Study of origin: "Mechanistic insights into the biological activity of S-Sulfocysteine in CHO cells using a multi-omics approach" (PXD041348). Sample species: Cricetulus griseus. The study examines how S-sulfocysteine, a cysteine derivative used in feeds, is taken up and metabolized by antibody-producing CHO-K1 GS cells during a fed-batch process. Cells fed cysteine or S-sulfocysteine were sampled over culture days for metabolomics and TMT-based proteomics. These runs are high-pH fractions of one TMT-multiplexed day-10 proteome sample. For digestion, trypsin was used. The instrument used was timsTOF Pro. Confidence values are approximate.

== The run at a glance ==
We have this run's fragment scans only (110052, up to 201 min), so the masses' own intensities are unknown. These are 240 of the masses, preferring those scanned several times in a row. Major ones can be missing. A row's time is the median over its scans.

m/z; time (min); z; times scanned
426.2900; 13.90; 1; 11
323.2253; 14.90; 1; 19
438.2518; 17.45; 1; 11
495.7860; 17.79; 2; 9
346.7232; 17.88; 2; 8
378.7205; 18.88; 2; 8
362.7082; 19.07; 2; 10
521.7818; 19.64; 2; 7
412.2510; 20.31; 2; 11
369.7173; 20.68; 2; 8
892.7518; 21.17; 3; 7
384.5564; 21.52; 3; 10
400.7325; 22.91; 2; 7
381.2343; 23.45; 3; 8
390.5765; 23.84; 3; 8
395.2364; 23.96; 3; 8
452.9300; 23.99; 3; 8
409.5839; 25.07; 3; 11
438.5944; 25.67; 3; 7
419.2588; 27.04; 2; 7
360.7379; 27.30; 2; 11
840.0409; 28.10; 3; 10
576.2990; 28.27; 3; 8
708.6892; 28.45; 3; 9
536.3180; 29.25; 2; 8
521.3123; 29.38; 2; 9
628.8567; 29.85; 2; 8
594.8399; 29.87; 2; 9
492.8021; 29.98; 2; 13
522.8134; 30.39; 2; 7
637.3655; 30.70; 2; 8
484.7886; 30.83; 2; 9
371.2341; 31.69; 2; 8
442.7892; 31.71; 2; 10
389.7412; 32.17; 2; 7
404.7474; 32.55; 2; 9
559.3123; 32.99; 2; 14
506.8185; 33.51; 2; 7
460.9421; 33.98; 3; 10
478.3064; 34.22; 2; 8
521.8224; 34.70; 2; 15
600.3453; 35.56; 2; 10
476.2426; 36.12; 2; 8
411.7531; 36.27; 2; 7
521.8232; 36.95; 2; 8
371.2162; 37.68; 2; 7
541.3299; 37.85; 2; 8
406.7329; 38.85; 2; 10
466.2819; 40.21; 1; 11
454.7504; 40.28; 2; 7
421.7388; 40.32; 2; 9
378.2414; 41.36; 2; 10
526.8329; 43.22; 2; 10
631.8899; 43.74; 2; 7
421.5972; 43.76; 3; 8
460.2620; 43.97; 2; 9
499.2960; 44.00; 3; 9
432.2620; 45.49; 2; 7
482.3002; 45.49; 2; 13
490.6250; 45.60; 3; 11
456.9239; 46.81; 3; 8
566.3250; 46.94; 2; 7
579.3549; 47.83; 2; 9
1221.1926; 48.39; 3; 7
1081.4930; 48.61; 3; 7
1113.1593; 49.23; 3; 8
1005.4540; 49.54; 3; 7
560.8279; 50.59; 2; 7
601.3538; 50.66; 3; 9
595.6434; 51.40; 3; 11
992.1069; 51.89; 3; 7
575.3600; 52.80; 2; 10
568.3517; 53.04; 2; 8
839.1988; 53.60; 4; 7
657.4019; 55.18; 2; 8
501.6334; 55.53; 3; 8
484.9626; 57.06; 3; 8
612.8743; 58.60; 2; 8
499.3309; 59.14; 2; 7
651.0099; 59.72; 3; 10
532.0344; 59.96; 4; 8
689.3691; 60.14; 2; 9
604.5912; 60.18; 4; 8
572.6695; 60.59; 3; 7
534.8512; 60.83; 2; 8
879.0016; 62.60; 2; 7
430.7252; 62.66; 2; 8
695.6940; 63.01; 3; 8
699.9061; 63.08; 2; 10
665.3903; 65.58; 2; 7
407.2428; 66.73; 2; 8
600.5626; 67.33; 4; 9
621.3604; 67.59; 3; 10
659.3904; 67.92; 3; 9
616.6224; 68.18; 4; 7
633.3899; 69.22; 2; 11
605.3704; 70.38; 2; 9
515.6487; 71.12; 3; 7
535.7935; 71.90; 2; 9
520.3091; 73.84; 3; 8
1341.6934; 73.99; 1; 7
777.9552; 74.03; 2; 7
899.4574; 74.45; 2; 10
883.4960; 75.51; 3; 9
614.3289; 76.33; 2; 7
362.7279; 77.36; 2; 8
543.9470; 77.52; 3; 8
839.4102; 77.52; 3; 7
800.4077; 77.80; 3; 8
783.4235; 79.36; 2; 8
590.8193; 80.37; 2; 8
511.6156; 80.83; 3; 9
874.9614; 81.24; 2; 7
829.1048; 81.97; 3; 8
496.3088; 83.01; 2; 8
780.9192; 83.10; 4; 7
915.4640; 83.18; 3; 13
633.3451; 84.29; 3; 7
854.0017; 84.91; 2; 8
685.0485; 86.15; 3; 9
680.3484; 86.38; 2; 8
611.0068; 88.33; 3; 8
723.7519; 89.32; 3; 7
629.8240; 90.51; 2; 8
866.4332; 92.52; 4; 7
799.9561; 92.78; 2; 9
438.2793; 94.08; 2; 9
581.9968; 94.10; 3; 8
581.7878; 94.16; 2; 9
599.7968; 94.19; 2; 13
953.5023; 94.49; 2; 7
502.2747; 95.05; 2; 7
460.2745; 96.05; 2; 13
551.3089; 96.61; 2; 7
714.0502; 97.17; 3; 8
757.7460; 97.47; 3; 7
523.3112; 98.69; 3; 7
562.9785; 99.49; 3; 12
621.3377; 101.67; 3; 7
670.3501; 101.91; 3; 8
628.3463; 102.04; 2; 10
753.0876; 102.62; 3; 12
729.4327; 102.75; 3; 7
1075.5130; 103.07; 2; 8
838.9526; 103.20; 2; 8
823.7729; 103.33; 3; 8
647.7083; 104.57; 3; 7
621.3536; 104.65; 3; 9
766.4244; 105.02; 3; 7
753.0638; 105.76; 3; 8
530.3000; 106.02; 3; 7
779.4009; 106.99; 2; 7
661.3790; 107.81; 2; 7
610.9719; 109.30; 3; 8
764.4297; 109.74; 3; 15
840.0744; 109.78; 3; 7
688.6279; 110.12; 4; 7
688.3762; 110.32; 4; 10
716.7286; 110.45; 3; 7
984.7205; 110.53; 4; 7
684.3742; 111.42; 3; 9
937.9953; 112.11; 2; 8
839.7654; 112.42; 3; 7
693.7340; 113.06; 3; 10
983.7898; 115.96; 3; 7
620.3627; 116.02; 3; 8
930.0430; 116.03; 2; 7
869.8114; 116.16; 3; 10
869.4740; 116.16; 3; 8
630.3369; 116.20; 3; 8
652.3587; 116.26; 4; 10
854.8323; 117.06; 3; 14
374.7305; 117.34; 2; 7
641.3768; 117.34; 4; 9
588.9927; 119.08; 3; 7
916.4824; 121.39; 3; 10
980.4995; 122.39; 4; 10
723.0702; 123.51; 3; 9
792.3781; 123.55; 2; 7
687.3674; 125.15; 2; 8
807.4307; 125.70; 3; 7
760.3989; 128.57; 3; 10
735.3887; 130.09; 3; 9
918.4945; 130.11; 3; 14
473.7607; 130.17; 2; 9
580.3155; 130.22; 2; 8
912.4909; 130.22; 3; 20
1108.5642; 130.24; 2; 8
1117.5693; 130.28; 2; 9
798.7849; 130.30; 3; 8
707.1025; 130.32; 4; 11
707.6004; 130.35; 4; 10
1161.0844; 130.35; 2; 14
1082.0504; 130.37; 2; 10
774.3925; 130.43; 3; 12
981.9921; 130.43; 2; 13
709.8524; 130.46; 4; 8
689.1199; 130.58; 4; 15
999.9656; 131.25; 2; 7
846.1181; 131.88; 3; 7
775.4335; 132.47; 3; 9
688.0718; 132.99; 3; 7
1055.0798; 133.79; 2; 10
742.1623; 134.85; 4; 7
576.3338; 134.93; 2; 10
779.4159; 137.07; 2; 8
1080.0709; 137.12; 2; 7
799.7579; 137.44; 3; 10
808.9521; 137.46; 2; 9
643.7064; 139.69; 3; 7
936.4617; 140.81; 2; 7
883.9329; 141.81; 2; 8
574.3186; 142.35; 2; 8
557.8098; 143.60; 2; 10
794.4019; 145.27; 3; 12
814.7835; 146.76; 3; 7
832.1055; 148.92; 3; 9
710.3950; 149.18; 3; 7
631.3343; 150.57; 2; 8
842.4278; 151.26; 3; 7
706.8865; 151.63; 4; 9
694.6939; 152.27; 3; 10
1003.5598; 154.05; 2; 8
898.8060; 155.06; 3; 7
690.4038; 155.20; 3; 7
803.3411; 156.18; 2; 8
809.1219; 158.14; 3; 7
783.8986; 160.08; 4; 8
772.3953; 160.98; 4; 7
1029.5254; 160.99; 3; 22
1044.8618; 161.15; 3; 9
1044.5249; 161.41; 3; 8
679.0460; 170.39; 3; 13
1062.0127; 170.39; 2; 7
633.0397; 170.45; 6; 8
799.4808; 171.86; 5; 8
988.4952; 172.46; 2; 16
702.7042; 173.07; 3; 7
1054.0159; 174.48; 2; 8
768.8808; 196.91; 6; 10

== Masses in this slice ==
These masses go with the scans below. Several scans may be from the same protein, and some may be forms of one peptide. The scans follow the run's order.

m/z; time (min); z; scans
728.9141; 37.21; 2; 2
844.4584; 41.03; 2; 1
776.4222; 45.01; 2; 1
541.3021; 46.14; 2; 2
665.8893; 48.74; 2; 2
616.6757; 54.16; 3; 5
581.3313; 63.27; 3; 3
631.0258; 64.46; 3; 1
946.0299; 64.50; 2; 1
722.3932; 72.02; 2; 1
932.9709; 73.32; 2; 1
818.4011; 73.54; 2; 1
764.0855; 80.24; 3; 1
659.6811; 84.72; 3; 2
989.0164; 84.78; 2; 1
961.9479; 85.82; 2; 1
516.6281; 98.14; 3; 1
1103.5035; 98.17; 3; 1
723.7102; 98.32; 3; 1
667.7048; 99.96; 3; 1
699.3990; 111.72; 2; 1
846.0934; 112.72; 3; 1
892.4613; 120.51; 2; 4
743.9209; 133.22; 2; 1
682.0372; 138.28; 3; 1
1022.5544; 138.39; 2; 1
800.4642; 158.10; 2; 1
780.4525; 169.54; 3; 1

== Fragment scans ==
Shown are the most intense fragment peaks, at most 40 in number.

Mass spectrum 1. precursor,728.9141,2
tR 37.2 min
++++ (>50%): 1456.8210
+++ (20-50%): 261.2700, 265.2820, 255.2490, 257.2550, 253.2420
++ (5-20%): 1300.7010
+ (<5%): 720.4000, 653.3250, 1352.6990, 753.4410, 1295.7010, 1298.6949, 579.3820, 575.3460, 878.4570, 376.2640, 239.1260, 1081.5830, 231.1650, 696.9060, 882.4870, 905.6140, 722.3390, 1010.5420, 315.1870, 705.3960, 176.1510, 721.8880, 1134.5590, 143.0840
Proposed peptide: (+304.21)-AAQESSQK(+304.21)
Reliability: fairly confident, 90%
Other candidates: nothing close
From: Myomegalin isoform X1 (LOC100772072, A0A9J7H8F9)
Peaks accounted for:
parent: 1456.8210
parent-NH3^2+: 720.4000
y4: 753.4410
y2: 579.3820
b3: 575.3460
b6: 878.4570
y7: 1081.5830
y5: 882.4870
y6: 1010.5420

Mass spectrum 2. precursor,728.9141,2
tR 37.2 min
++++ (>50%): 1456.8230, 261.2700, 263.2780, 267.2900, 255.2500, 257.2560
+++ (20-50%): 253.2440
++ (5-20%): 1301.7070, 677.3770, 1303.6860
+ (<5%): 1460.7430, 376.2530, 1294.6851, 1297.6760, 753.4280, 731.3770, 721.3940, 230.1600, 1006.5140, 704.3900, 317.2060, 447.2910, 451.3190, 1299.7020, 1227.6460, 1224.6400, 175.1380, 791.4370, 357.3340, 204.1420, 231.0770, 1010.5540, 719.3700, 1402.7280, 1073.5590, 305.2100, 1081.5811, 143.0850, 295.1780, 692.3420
Same precursor as scan 1 and at about the same time. The peaks in common include that scan's y4, y6 and y7.
Proposed peptide: (+304.21)-AAQESSQK(+304.21)
Reliability: fairly confident, 90%
Other candidates: nothing close
From: Myomegalin isoform X1 (LOC100772072, A0A9J7H8F9)
Peaks accounted for:
parent: 1456.8230
b1: 376.2530
y4: 753.4280
b7: 1006.5140
b4: 704.3900
b2: 447.2910
y1: 451.3190
b5: 791.4370
y6: 1010.5540
y7: 1081.5811

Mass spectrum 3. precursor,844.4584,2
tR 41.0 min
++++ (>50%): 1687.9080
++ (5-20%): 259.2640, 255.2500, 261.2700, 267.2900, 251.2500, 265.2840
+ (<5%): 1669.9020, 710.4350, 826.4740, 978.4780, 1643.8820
Proposed peptide: (+304.21)-GGAGTSQDGTTK(+304.21)
Reliability: tentative, 60%
Other candidates: other (tentative, 40%)
From: Nuclear RNA export factor 1 (H671_3g9643, G3II27), if the peptide is right
Peaks accounted for:
parent: 1687.9080
y4: 710.4350
b8: 978.4780

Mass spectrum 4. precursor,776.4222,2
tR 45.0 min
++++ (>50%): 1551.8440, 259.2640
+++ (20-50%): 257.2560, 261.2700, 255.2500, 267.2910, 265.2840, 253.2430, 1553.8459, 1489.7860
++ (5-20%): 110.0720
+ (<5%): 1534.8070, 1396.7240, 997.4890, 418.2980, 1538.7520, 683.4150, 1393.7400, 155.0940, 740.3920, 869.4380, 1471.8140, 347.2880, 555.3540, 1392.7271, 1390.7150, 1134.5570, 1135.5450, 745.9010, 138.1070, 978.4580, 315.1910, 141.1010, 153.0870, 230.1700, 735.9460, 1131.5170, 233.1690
Proposed peptide: (+304.21)-LHQEC(+57.02)EK(+304.21)
Reliability: fairly confident, 90%
Other candidates: nothing close
From: Heat shock protein 105 kDa (HSPH1, Q60446)
Peaks accounted for:
parent: 1551.8440
immonium H: 110.0720
y5: 997.4890
b1: 418.2980
b3: 683.4150
y3: 740.3920
y4: 869.4380
b2: 555.3540
y6: 1134.5570

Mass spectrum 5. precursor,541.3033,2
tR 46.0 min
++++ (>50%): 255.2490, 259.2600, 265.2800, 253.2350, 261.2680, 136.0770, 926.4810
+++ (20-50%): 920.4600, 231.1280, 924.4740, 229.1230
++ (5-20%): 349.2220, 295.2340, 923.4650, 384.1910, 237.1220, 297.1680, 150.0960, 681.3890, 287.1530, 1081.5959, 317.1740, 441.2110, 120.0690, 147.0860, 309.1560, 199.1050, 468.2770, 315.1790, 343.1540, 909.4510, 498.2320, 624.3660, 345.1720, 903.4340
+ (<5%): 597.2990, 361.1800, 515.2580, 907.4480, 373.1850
Proposed peptide: (+304.21)-YVGGPER
Reliability: fairly confident, 90%
Other candidates: nothing close
From: Chloride channel CLIC-like protein 1 (Clcc1, A0A9J7FA35)
Peaks accounted for:
immonium Y: 136.0770
y3-NH3: 384.1910
b4: 681.3890
parent: 1081.5959
y4-NH3: 441.2110
b1: 468.2770
y5-NH3: 498.2320
b3: 624.3660
y6-NH3: 597.2990
y5: 515.2580

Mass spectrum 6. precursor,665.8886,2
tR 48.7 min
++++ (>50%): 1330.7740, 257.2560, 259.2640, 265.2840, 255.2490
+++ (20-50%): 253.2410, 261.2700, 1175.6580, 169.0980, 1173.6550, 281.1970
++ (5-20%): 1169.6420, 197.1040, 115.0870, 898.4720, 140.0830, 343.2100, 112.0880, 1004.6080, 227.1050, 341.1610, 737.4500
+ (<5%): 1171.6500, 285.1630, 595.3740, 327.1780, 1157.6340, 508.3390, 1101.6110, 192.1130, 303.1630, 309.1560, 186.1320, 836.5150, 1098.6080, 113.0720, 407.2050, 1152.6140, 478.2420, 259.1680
Proposed peptide: (+42.01)-AGRPAVAASGK(+304.21)
Reliability: fairly confident, 90%
Other candidates: nothing close
From: Cytochrome b-c1 complex subunit 7 (LOC100762374, A0A8C2MX17)
Peaks accounted for:
parent: 1330.7740
immonium R-NH3: 112.0880
y8: 1004.6080
y5: 737.4500
y3: 595.3740
b3: 327.1780
y2: 508.3390
y6: 836.5150
b4-NH3: 407.2050
b5-NH3: 478.2420

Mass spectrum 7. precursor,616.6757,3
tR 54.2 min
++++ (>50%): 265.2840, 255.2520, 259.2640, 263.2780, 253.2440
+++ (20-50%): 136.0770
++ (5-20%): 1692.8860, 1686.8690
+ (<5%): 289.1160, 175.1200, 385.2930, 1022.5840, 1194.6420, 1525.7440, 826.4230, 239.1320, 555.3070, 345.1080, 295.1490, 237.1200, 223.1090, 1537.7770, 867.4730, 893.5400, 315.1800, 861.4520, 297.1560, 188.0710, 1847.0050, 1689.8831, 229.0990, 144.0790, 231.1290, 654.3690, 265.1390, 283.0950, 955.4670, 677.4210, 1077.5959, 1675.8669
Proposed peptide: (+304.21)-SYGLGAEQRPPAAAR
Reliability: tentative, 60%
Other candidates: other (tentative, 40%)
From: Activity-dependent neuroprotector homeobox protein (Adnp, G3HEU6), if the peptide is right
Peaks accounted for:
immonium Y: 136.0770
y1: 175.1200
b2: 555.3070

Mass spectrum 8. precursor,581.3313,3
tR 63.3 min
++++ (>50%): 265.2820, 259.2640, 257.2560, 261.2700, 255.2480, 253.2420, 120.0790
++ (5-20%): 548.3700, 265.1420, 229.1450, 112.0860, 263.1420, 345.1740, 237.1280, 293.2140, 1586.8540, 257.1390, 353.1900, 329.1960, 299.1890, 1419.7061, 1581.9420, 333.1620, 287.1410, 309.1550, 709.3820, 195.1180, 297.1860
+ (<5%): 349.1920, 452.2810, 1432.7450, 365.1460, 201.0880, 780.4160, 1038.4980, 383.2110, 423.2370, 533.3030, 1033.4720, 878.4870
Proposed peptide: (+304.21)-FQEAEERPK(+304.21)
Reliability: fairly confident, 90%
Other candidates: nothing close
From: Heat shock protein 105 kDa (HSPH1, Q60446)
Peaks accounted for:
immonium F: 120.0790
y2: 548.3700
immonium R-NH3: 112.0860
b3: 709.3820
b1: 452.2810
b4: 780.4160
b6: 1038.4980

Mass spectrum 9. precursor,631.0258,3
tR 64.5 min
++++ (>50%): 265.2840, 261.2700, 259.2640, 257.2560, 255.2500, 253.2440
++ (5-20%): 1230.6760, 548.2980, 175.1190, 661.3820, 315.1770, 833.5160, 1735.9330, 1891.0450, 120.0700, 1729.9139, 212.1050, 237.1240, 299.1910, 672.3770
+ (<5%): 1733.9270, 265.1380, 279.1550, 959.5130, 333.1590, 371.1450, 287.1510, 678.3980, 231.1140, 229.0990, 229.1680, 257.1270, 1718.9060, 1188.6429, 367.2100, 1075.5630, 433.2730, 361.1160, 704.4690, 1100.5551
Proposed peptide: (+304.21)-QDLPNADEK(+304.21)PR
Reliability: fairly confident, 90%
Other candidates: nothing close
From: a variant or close relative of Heat shock protein 105 kDa (HSPH1, Q60446)
Peaks accounted for:
y8: 1230.6760
b2: 548.2980
y1: 175.1190
b3: 661.3820
y4: 833.5160
parent: 1891.0450
y9^2+: 672.3770
b1: 433.2730
y3: 704.4690

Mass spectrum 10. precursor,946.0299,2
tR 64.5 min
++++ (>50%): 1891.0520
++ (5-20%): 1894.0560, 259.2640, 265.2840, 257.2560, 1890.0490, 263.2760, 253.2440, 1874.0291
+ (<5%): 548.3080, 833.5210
Proposed peptide: (+304.21)-QDLPNADEK(+304.21)PR
Reliability: tentative, 60%
Other candidates: other (tentative, 40%)
From: a variant or close relative of Heat shock protein 105 kDa (HSPH1, Q60446), if the peptide is right
Peaks accounted for:
parent: 1891.0520
b2: 548.3080
y4: 833.5210

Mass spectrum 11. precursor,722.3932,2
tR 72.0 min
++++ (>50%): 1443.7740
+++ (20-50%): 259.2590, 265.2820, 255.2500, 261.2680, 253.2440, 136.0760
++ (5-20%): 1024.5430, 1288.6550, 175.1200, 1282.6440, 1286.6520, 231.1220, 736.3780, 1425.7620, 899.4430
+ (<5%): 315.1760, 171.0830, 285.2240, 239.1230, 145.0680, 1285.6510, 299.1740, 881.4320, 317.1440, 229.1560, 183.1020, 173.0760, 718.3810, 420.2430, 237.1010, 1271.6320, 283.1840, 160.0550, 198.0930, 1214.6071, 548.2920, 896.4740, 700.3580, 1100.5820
Proposed peptide: (+304.21)-DQSTYISAVR
Reliability: confident, 99%
Other candidates: nothing close
From: Nuclear RNA export factor 1 (H671_3g9643, G3II27)
Peaks accounted for:
parent: 1443.7740
immonium Y: 136.0760
y9: 1024.5430
y1: 175.1200
b4: 736.3780
b5: 899.4430
b5-H2O: 881.4320
b4-H2O: 718.3810
b1: 420.2430
b2: 548.2920
y8: 896.4740

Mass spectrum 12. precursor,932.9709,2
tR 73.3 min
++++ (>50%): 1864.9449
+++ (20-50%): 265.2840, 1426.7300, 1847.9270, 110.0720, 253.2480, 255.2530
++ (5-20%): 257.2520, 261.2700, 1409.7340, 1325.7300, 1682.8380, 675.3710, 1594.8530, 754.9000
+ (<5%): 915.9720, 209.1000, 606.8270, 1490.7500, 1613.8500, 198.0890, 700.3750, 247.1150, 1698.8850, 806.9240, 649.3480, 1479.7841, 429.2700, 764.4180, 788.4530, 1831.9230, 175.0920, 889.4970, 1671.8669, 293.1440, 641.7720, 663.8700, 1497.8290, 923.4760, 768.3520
Proposed peptide: (+304.21)-NQQITHANNTVSSF
Reliability: leaning, 70%
Other candidates: other (doubtful, 30%)
From: Heat shock protein 105 kDa (HSPH1, Q60446), if the peptide is right
Peaks accounted for:
parent: 1864.9449
b10: 1426.7300
immonium H: 110.0720
b13-NH3: 1682.8380
b3: 675.3710
b11-NH3^2+: 754.9000
b12^2+: 806.9240
b4: 788.4530
b5: 889.4970
y7: 768.3520

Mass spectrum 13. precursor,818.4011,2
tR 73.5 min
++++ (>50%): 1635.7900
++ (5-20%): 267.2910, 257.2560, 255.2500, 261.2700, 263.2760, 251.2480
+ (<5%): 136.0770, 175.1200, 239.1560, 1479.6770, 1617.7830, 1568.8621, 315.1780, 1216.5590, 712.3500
Proposed peptide: (+304.21)-DYESQSNSVFR
Reliability: fairly confident, 90%
Other candidates: nothing close
From: Chloride channel CLIC-like protein 1 (Clcc1, A0A9J7FA35)
Peaks accounted for:
parent: 1635.7900
immonium Y: 136.0770
y1: 175.1200
y10: 1216.5590
b3: 712.3500

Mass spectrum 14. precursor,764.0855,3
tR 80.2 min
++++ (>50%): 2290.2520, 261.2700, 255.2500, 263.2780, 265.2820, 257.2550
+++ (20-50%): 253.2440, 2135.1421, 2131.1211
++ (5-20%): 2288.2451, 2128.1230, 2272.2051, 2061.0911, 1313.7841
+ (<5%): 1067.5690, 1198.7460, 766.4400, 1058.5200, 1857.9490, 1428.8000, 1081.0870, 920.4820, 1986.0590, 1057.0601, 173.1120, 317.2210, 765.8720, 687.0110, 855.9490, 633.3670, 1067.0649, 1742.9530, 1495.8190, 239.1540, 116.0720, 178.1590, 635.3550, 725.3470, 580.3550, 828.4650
Proposed peptide: (+304.21)-ENSQVDDK(+304.21)WEK(+304.21)
Reliability: fairly confident, 90%
Other candidates: nothing close
From: Vacuolar protein sorting-associated protein 35 (Vps35, A0A3L7HZ98)
Peaks accounted for:
parent: 2290.2520
y5: 1313.7841
y4: 1198.7460
y3: 766.4400
y6: 1428.8000
b10^2+: 920.4820
b9^2+: 855.9490
y9: 1742.9530
y2: 580.3550
y8^2+: 828.4650

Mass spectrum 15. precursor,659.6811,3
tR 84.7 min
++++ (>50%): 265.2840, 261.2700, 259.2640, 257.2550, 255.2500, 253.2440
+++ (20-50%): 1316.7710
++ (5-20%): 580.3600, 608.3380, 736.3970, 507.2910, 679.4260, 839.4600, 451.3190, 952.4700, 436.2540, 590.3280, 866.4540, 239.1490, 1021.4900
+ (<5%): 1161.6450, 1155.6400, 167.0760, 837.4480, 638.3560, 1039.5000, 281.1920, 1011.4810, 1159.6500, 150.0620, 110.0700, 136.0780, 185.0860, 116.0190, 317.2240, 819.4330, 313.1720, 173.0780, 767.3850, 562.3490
Proposed peptide: (+304.21)-MATQTDSVC(+57.02)VEK(+304.21)
Reliability: confident, 99%
Other candidates: nothing close
From: Chloride channel CLIC-like protein 1 (Clcc1, A0A9J7FA35)
Peaks accounted for:
y2: 580.3600
b3: 608.3380
b4: 736.3970
b2: 507.2910
y3: 679.4260
y4: 839.4600
y1: 451.3190
b6: 952.4700
b1: 436.2540
b3-H2O: 590.3280
b7-H2O: 1021.4900
b5: 837.4480
b7: 1039.5000
b5-H2O: 819.4330
y2-H2O: 562.3490

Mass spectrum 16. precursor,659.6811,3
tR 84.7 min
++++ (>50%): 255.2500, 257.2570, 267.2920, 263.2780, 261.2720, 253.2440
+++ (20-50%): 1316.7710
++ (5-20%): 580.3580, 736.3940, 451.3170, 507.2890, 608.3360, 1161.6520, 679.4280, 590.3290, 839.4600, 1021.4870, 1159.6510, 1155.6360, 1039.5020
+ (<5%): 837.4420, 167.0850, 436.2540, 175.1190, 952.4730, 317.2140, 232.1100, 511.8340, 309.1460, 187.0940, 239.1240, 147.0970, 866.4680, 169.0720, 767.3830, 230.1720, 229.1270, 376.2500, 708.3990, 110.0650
The same precursor as scan 15 and at about the same time. Recurring here: scan 15's b4, b5, b6, b7, y1, y2, y3 and y4.
Proposed peptide: (+304.21)-MATQTDSVC(+57.02)VEK(+304.21)
Reliability: fairly confident, 90%
Other candidates: nothing close
From: Chloride channel CLIC-like protein 1 (Clcc1, A0A9J7FA35)
Peaks accounted for:
y2: 580.3580
b4: 736.3940
y1: 451.3170
b2: 507.2890
b3: 608.3360
y3: 679.4280
b3-H2O: 590.3290
y4: 839.4600
b7-H2O: 1021.4870
b7: 1039.5020
b5: 837.4420
b1: 436.2540
b6: 952.4730
a4: 708.3990

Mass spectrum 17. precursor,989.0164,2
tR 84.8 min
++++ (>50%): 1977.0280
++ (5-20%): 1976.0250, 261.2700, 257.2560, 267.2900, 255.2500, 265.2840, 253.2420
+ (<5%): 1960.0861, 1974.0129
Proposed peptide: (+304.21)-MATQTDSVC(+57.02)VEK(+304.21)
Reliability: tentative, 60%
Other candidates: other (tentative, 40%)
From: Chloride channel CLIC-like protein 1 (Clcc1, A0A9J7FA35), if the peptide is right
Peaks accounted for:
parent: 1977.0280

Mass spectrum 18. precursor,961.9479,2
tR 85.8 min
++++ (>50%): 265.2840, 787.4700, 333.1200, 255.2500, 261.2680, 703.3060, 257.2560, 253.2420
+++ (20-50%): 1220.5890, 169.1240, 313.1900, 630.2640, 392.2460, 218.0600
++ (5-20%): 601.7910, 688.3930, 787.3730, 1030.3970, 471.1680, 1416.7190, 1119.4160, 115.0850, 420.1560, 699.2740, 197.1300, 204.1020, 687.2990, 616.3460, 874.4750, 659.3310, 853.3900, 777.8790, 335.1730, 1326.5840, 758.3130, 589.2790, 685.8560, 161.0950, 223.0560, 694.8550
Proposed peptide: (+304.21)-SPGAAVC(+57.02)GTDPVSSPC(+57.02)G
Reliability: fairly confident, 90%
Other candidates: nothing close
From: Chloride channel CLIC-like protein 1 (Clcc1, A0A9J7FA35)
Peaks accounted for:
b6: 787.4700
y3: 333.1200
y7: 703.3060
b10: 1220.5890
b1: 392.2460
y2-H2O: 218.0600
b5: 688.3930
b12: 1416.7190
y4: 420.1560

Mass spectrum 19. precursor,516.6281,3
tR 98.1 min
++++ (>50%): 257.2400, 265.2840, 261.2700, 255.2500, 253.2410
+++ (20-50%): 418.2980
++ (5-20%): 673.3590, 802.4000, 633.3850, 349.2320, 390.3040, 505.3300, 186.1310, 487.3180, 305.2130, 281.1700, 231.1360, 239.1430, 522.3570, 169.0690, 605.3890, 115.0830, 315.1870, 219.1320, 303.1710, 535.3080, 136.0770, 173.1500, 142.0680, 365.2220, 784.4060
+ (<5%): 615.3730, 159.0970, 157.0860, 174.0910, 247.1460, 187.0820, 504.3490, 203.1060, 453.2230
Proposed peptide: (+304.21)-LSQLEGVNVER
Reliability: confident, 99%
Other candidates: nothing close
From: Vacuolar protein sorting-associated protein 35 (Vps35, A0A3L7HZ98)
Peaks accounted for:
b1: 418.2980
y6: 673.3590
y7: 802.4000
b3: 633.3850
a1: 390.3040
b2: 505.3300
b2-H2O: 487.3180
tag ion: 305.2130
a3: 605.3890
b3-H2O: 615.3730

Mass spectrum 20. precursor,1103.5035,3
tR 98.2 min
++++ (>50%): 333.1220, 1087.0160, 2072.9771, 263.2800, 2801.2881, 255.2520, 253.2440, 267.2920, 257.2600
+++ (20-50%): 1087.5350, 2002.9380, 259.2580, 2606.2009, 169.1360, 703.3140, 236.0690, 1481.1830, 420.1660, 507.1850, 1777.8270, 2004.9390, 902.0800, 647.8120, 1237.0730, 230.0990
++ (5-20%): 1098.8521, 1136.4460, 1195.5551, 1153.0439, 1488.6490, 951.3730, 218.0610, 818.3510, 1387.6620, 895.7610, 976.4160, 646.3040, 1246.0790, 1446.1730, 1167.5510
Relative to scan 18, the neutral mass is about 1385.61 Da heavier. Recurring here: that scan's y3 and y7. Shifted by that mass: that scan's b1 to 1777.8270 (b14 here), b10 to 2606.2009 (b23 here).
Proposed peptide: (+304.21)-LDSEC(+57.02)SLQGGTTHSPGAAVC(+57.02)GTDPVSSPC(+57.02)G
Reliability: fairly confident, 90%
Other candidates: nothing close
From: Chloride channel CLIC-like protein 1 (Clcc1, A0A9J7FA35)
Peaks accounted for:
y3: 333.1220
b19^2+: 1087.0160
b17: 2002.9380
b23: 2606.2009
y7: 703.3140
y2: 236.0690
y5: 507.1850
b14: 1777.8270
b22-H2O^2+: 1237.0730
y11: 1136.4460
b21^2+: 1195.5551
y2-H2O: 218.0610
y8: 818.3510
y10: 976.4160
b22^2+: 1246.0790

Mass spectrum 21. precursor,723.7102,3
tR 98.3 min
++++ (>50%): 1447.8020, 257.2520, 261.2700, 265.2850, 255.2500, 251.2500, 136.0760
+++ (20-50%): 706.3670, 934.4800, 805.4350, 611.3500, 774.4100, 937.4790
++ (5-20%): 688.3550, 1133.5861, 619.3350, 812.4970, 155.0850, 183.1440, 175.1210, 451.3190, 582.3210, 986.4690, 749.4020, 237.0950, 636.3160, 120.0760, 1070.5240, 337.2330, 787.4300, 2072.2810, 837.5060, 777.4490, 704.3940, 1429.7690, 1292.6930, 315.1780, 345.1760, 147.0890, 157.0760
Proposed peptide: (+304.21)-QADSVEQAVYYC(+57.02)K(+304.21)
Reliability: confident, 99%
Other candidates: nothing close
From: Activity-dependent neuroprotector homeobox protein (Adnp, G3HEU6)
Peaks accounted for:
immonium Y: 136.0760
b4: 706.3670
b6: 934.4800
b5: 805.4350
y2: 611.3500
y3: 774.4100
y4: 937.4790
b4-H2O: 688.3550
b3: 619.3350
y1: 451.3190
b5-H2O: 787.4300

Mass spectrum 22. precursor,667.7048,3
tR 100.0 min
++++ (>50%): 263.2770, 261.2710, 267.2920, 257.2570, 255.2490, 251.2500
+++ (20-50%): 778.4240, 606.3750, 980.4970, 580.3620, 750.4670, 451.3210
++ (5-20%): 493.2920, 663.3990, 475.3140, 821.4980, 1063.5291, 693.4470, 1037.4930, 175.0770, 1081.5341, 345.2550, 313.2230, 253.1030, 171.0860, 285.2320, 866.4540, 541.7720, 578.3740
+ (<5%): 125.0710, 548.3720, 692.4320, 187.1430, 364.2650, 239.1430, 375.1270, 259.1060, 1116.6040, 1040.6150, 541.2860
Proposed peptide: (+304.21)-STLGDSDTVAGLEK(+304.21)
Reliability: confident, 99%
Other candidates: nothing close
From: Myomegalin isoform X1 (LOC100772072, A0A9J7H8F9)
Peaks accounted for:
b5: 778.4240
b3: 606.3750
b7: 980.4970
y2: 580.3620
y4: 750.4670
y1: 451.3210
b2: 493.2920
b4: 663.3990
y5: 821.4980
b8-H2O: 1063.5291
y3: 693.4470
b8: 1081.5341
a3: 578.3740

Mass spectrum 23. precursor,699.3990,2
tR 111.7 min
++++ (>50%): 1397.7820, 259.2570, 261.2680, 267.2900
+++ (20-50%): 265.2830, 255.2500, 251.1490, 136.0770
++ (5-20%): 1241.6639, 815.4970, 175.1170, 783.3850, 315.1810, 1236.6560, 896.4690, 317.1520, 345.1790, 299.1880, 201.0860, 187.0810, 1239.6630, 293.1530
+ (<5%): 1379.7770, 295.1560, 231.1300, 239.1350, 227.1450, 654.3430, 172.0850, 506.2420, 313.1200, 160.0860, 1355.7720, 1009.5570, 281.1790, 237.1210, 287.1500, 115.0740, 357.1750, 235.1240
Proposed peptide: (+304.21)-YDAEILLTR
Reliability: fairly confident, 90%
Other candidates: nothing close
From: Chloride channel CLIC-like protein 1 (Clcc1, A0A9J7FA35)
Peaks accounted for:
immonium Y: 136.0770
y7: 815.4970
y1: 175.1170
b4: 783.3850
b5: 896.4690
b3: 654.3430
b6: 1009.5570

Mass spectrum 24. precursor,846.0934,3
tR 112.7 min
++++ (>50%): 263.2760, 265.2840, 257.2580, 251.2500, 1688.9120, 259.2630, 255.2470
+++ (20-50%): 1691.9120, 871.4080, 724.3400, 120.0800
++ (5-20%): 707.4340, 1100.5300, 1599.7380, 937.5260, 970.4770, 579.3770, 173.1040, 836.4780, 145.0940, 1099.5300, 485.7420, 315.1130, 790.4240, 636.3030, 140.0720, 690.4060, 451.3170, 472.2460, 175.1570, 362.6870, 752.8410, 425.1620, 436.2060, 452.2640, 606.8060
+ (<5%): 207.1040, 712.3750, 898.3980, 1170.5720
Proposed peptide: (+304.21)-C(+57.02)MQFVEATAQETEQQK(+304.21)
Reliability: confident, 99%
Other candidates: nothing close
From: Myomegalin isoform X1 (LOC100772072, A0A9J7H8F9)
Peaks accounted for:
b4: 871.4080
b3: 724.3400
immonium F: 120.0800
y3: 707.4340
b11: 1599.7380
y5: 937.5260
b5: 970.4770
y2: 579.3770
y4: 836.4780
b6: 1099.5300
y3-NH3: 690.4060
y1: 451.3170

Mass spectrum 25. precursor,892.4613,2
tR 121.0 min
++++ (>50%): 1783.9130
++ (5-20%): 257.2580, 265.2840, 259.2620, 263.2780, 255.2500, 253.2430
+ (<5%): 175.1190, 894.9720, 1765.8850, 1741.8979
Proposed peptide: (+304.21)-AGGIETIANEFSDR
Reliability: tentative, 60%
Other candidates: other (tentative, 40%)
From: Heat shock protein 105 kDa (HSPH1, Q60446), if the peptide is right
Peaks accounted for:
parent: 1783.9130
y1: 175.1190

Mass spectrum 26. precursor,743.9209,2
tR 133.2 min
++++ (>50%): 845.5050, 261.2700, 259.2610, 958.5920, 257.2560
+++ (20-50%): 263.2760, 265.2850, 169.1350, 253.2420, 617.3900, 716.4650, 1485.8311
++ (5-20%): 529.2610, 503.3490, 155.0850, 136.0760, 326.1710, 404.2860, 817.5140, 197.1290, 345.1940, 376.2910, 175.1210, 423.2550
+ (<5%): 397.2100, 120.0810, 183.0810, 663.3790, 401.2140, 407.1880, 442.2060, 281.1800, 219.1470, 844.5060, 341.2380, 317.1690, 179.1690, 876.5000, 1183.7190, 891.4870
Proposed peptide: (+304.21)-VVNVELPVEAN
Reliability: confident, 99%
Other candidates: nothing close
From: Heat shock protein 105 kDa (HSPH1, Q60446)
Peaks accounted for:
b5: 845.5050
b6: 958.5920
b3: 617.3900
b4: 716.4650
y5: 529.2610
b2: 503.3490
internal-PVE: 326.1710
b1: 404.2860
a5: 817.5140
a1: 376.2910
internal-PVEA: 397.2100

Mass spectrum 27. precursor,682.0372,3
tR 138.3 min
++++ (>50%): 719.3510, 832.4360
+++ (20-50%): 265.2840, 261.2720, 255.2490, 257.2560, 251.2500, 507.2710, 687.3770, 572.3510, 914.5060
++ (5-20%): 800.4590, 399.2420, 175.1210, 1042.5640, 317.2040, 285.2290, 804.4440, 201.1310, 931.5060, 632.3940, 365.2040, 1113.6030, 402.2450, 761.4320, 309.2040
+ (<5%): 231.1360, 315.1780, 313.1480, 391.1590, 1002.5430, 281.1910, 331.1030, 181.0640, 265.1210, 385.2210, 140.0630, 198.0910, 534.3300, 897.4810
Proposed peptide: (+304.21)-SDPDLVAQNIDAVLNR
Reliability: confident, 99%
Other candidates: nothing close
From: Nuclear RNA export factor 1 (H671_3g9643, G3II27)
Peaks accounted for:
b4: 719.3510
b5: 832.4360
b2: 507.2710
y6: 687.3770
y5: 572.3510
y8: 914.5060
y7: 800.4590
y1: 175.1210
y9: 1042.5640
a5: 804.4440
b6: 931.5060
y10: 1113.6030
y3: 402.2450
b7: 1002.5430
y3-NH3: 385.2210
y8-NH3: 897.4810

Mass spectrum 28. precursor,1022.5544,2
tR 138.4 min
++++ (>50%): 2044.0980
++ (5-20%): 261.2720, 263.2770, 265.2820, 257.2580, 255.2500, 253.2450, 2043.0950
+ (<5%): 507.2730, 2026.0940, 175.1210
Proposed peptide: (+304.21)-SDPDLVAQNIDAVLNR
Reliability: tentative, 60%
Other candidates: other (tentative, 40%)
From: Nuclear RNA export factor 1 (H671_3g9643, G3II27), if the peptide is right
Peaks accounted for:
parent: 2044.0980
b2: 507.2730
y1: 175.1210

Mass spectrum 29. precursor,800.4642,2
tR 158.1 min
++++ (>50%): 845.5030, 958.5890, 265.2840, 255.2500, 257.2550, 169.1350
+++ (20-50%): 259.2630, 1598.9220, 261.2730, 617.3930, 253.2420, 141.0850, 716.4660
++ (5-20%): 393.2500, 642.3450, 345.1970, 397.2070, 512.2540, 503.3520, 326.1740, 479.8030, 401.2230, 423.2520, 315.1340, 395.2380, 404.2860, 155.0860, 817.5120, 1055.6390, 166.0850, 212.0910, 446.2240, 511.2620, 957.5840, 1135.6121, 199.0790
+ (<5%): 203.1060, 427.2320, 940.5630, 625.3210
Relative to scan 26, the neutral mass is about 113.09 Da heavier. Recurring here: scan 26's b1, b2, b3, b4, b5 and b6. Shifted by that mass: scan 26's y5 to 642.3450 (y6 here).
Proposed peptide: (+304.21)-VVNVELPVEANL
Reliability: confident, 99%
Other candidates: nothing close
From: Heat shock protein 105 kDa (HSPH1, Q60446)
Peaks accounted for:
b5: 845.5030
b6: 958.5890
b3: 617.3930
b4: 716.4660
y6: 642.3450
internal-PVEA: 397.2070
b2: 503.3520
b1: 404.2860
a5: 817.5120
b7: 1055.6390
y4: 446.2240
y6-NH3: 625.3210

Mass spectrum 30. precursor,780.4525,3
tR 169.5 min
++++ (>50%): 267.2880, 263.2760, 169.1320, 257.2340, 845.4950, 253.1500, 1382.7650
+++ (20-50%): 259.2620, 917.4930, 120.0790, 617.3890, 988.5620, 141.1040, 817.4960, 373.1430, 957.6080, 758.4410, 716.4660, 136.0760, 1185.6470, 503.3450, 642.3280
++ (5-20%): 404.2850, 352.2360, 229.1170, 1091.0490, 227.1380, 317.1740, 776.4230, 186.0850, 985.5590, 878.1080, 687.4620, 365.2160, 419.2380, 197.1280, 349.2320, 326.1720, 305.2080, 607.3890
Compared with scan 29, the neutral mass is about 739.42 Da heavier. The peaks in common include that scan's b1, b2, b3, b4 and b5. Shifted by that mass: scan 29's y4 to 1185.6470 (y10 here).
Proposed peptide: (+304.21)-VVNVELPVEANLVWQLGR
Reliability: fairly confident, 90%
Other candidates: nothing close
From: Heat shock protein 105 kDa (HSPH1, Q60446)
Peaks accounted for:
b5: 845.4950
b3: 617.3890
y6: 758.4410
b4: 716.4660
y10: 1185.6470
b2: 503.3450
y5-NH3: 642.3280
b1: 404.2850
y8: 985.5590

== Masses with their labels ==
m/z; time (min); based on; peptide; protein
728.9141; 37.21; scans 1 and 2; (+304.21)-AAQESSQK(+304.21); Myomegalin isoform X1 (A0A9J7H8F9)
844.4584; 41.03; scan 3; (+304.21)-GGAGTSQDGTTK(+304.21) (uncertain); Nuclear RNA export factor 1 (G3II27), if the peptide is right
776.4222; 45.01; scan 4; (+304.21)-LHQEC(+57.02)EK(+304.21); HSPH1
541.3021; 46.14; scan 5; (+304.21)-YVGGPER; Clcc1
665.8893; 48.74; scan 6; (+42.01)-AGRPAVAASGK(+304.21); Cytochrome b-c1 complex subunit 7 (A0A8C2MX17)
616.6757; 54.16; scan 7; (+304.21)-SYGLGAEQRPPAAAR (uncertain); Adnp, if the peptide is right
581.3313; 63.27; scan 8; (+304.21)-FQEAEERPK(+304.21); HSPH1
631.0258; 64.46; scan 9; (+304.21)-QDLPNADEK(+304.21)PR; a variant or close relative of HSPH1
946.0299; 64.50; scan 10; (+304.21)-QDLPNADEK(+304.21)PR (uncertain); a variant or close relative of HSPH1, if the peptide is right
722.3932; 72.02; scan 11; (+304.21)-DQSTYISAVR; Nuclear RNA export factor 1 (G3II27)
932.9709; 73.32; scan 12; (+304.21)-NQQITHANNTVSSF (uncertain); HSPH1, if the peptide is right
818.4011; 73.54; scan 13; (+304.21)-DYESQSNSVFR; Clcc1
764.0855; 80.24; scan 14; (+304.21)-ENSQVDDK(+304.21)WEK(+304.21); Vps35
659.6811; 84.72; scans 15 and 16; (+304.21)-MATQTDSVC(+57.02)VEK(+304.21); Clcc1
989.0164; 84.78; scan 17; (+304.21)-MATQTDSVC(+57.02)VEK(+304.21) (uncertain); Clcc1, if the peptide is right
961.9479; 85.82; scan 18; (+304.21)-SPGAAVC(+57.02)GTDPVSSPC(+57.02)G; Clcc1
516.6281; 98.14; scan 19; (+304.21)-LSQLEGVNVER; Vps35
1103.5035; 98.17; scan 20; (+304.21)-LDSEC(+57.02)SLQGGTTHSPGAAVC(+57.02)GTDPVSSPC(+57.02)G; Clcc1
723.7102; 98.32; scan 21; (+304.21)-QADSVEQAVYYC(+57.02)K(+304.21); Adnp
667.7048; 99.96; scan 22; (+304.21)-STLGDSDTVAGLEK(+304.21); Myomegalin isoform X1 (A0A9J7H8F9)
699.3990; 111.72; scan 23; (+304.21)-YDAEILLTR; Clcc1
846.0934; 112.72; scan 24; (+304.21)-C(+57.02)MQFVEATAQETEQQK(+304.21); Myomegalin isoform X1 (A0A9J7H8F9)
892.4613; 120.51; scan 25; (+304.21)-AGGIETIANEFSDR (uncertain); HSPH1, if the peptide is right
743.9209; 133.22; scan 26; (+304.21)-VVNVELPVEAN; HSPH1
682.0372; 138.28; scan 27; (+304.21)-SDPDLVAQNIDAVLNR; Nuclear RNA export factor 1 (G3II27)
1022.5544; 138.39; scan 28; (+304.21)-SDPDLVAQNIDAVLNR (uncertain); Nuclear RNA export factor 1 (G3II27), if the peptide is right
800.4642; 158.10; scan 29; (+304.21)-VVNVELPVEANL; HSPH1
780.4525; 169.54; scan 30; (+304.21)-VVNVELPVEANLVWQLGR; HSPH1

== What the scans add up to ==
- Scans 1, 2, 22 and 24: 3 peptides of Myomegalin isoform X1 (LOC100772072, A0A9J7H8F9). These scans cover residues 433-440, 537-552 and 903-916 of its 2443 residues.
- Scans 4, 8, 9, 26, 29 and 30: 6 peptides of Heat shock protein 105 kDa (HSPH1, Q60446) or of its close relatives. Scans 10, 12 and 25 may belong here too.
- Scans 5, 13, 15, 16, 18, 20 and 23: 6 peptides of Chloride channel CLIC-like protein 1 (Clcc1, A0A9J7FA35). These scans cover residues 120-130, 155-163, 279-290, 395-401 and 546-575 of its 575 residues. Scan 17 may belong here too.
- Scans 11 and 27: 2 peptides of Nuclear RNA export factor 1 (H671_3g9643, G3II27). These scans cover residues 236-251 and 335-344 of its 621 residues. Scans 3 and 28 may belong here too.
- Scans 14 and 19: 2 peptides of Vacuolar protein sorting-associated protein 35 (Vps35, A0A3L7HZ98). These scans cover residues 227-237 and 545-555 of its 796 residues.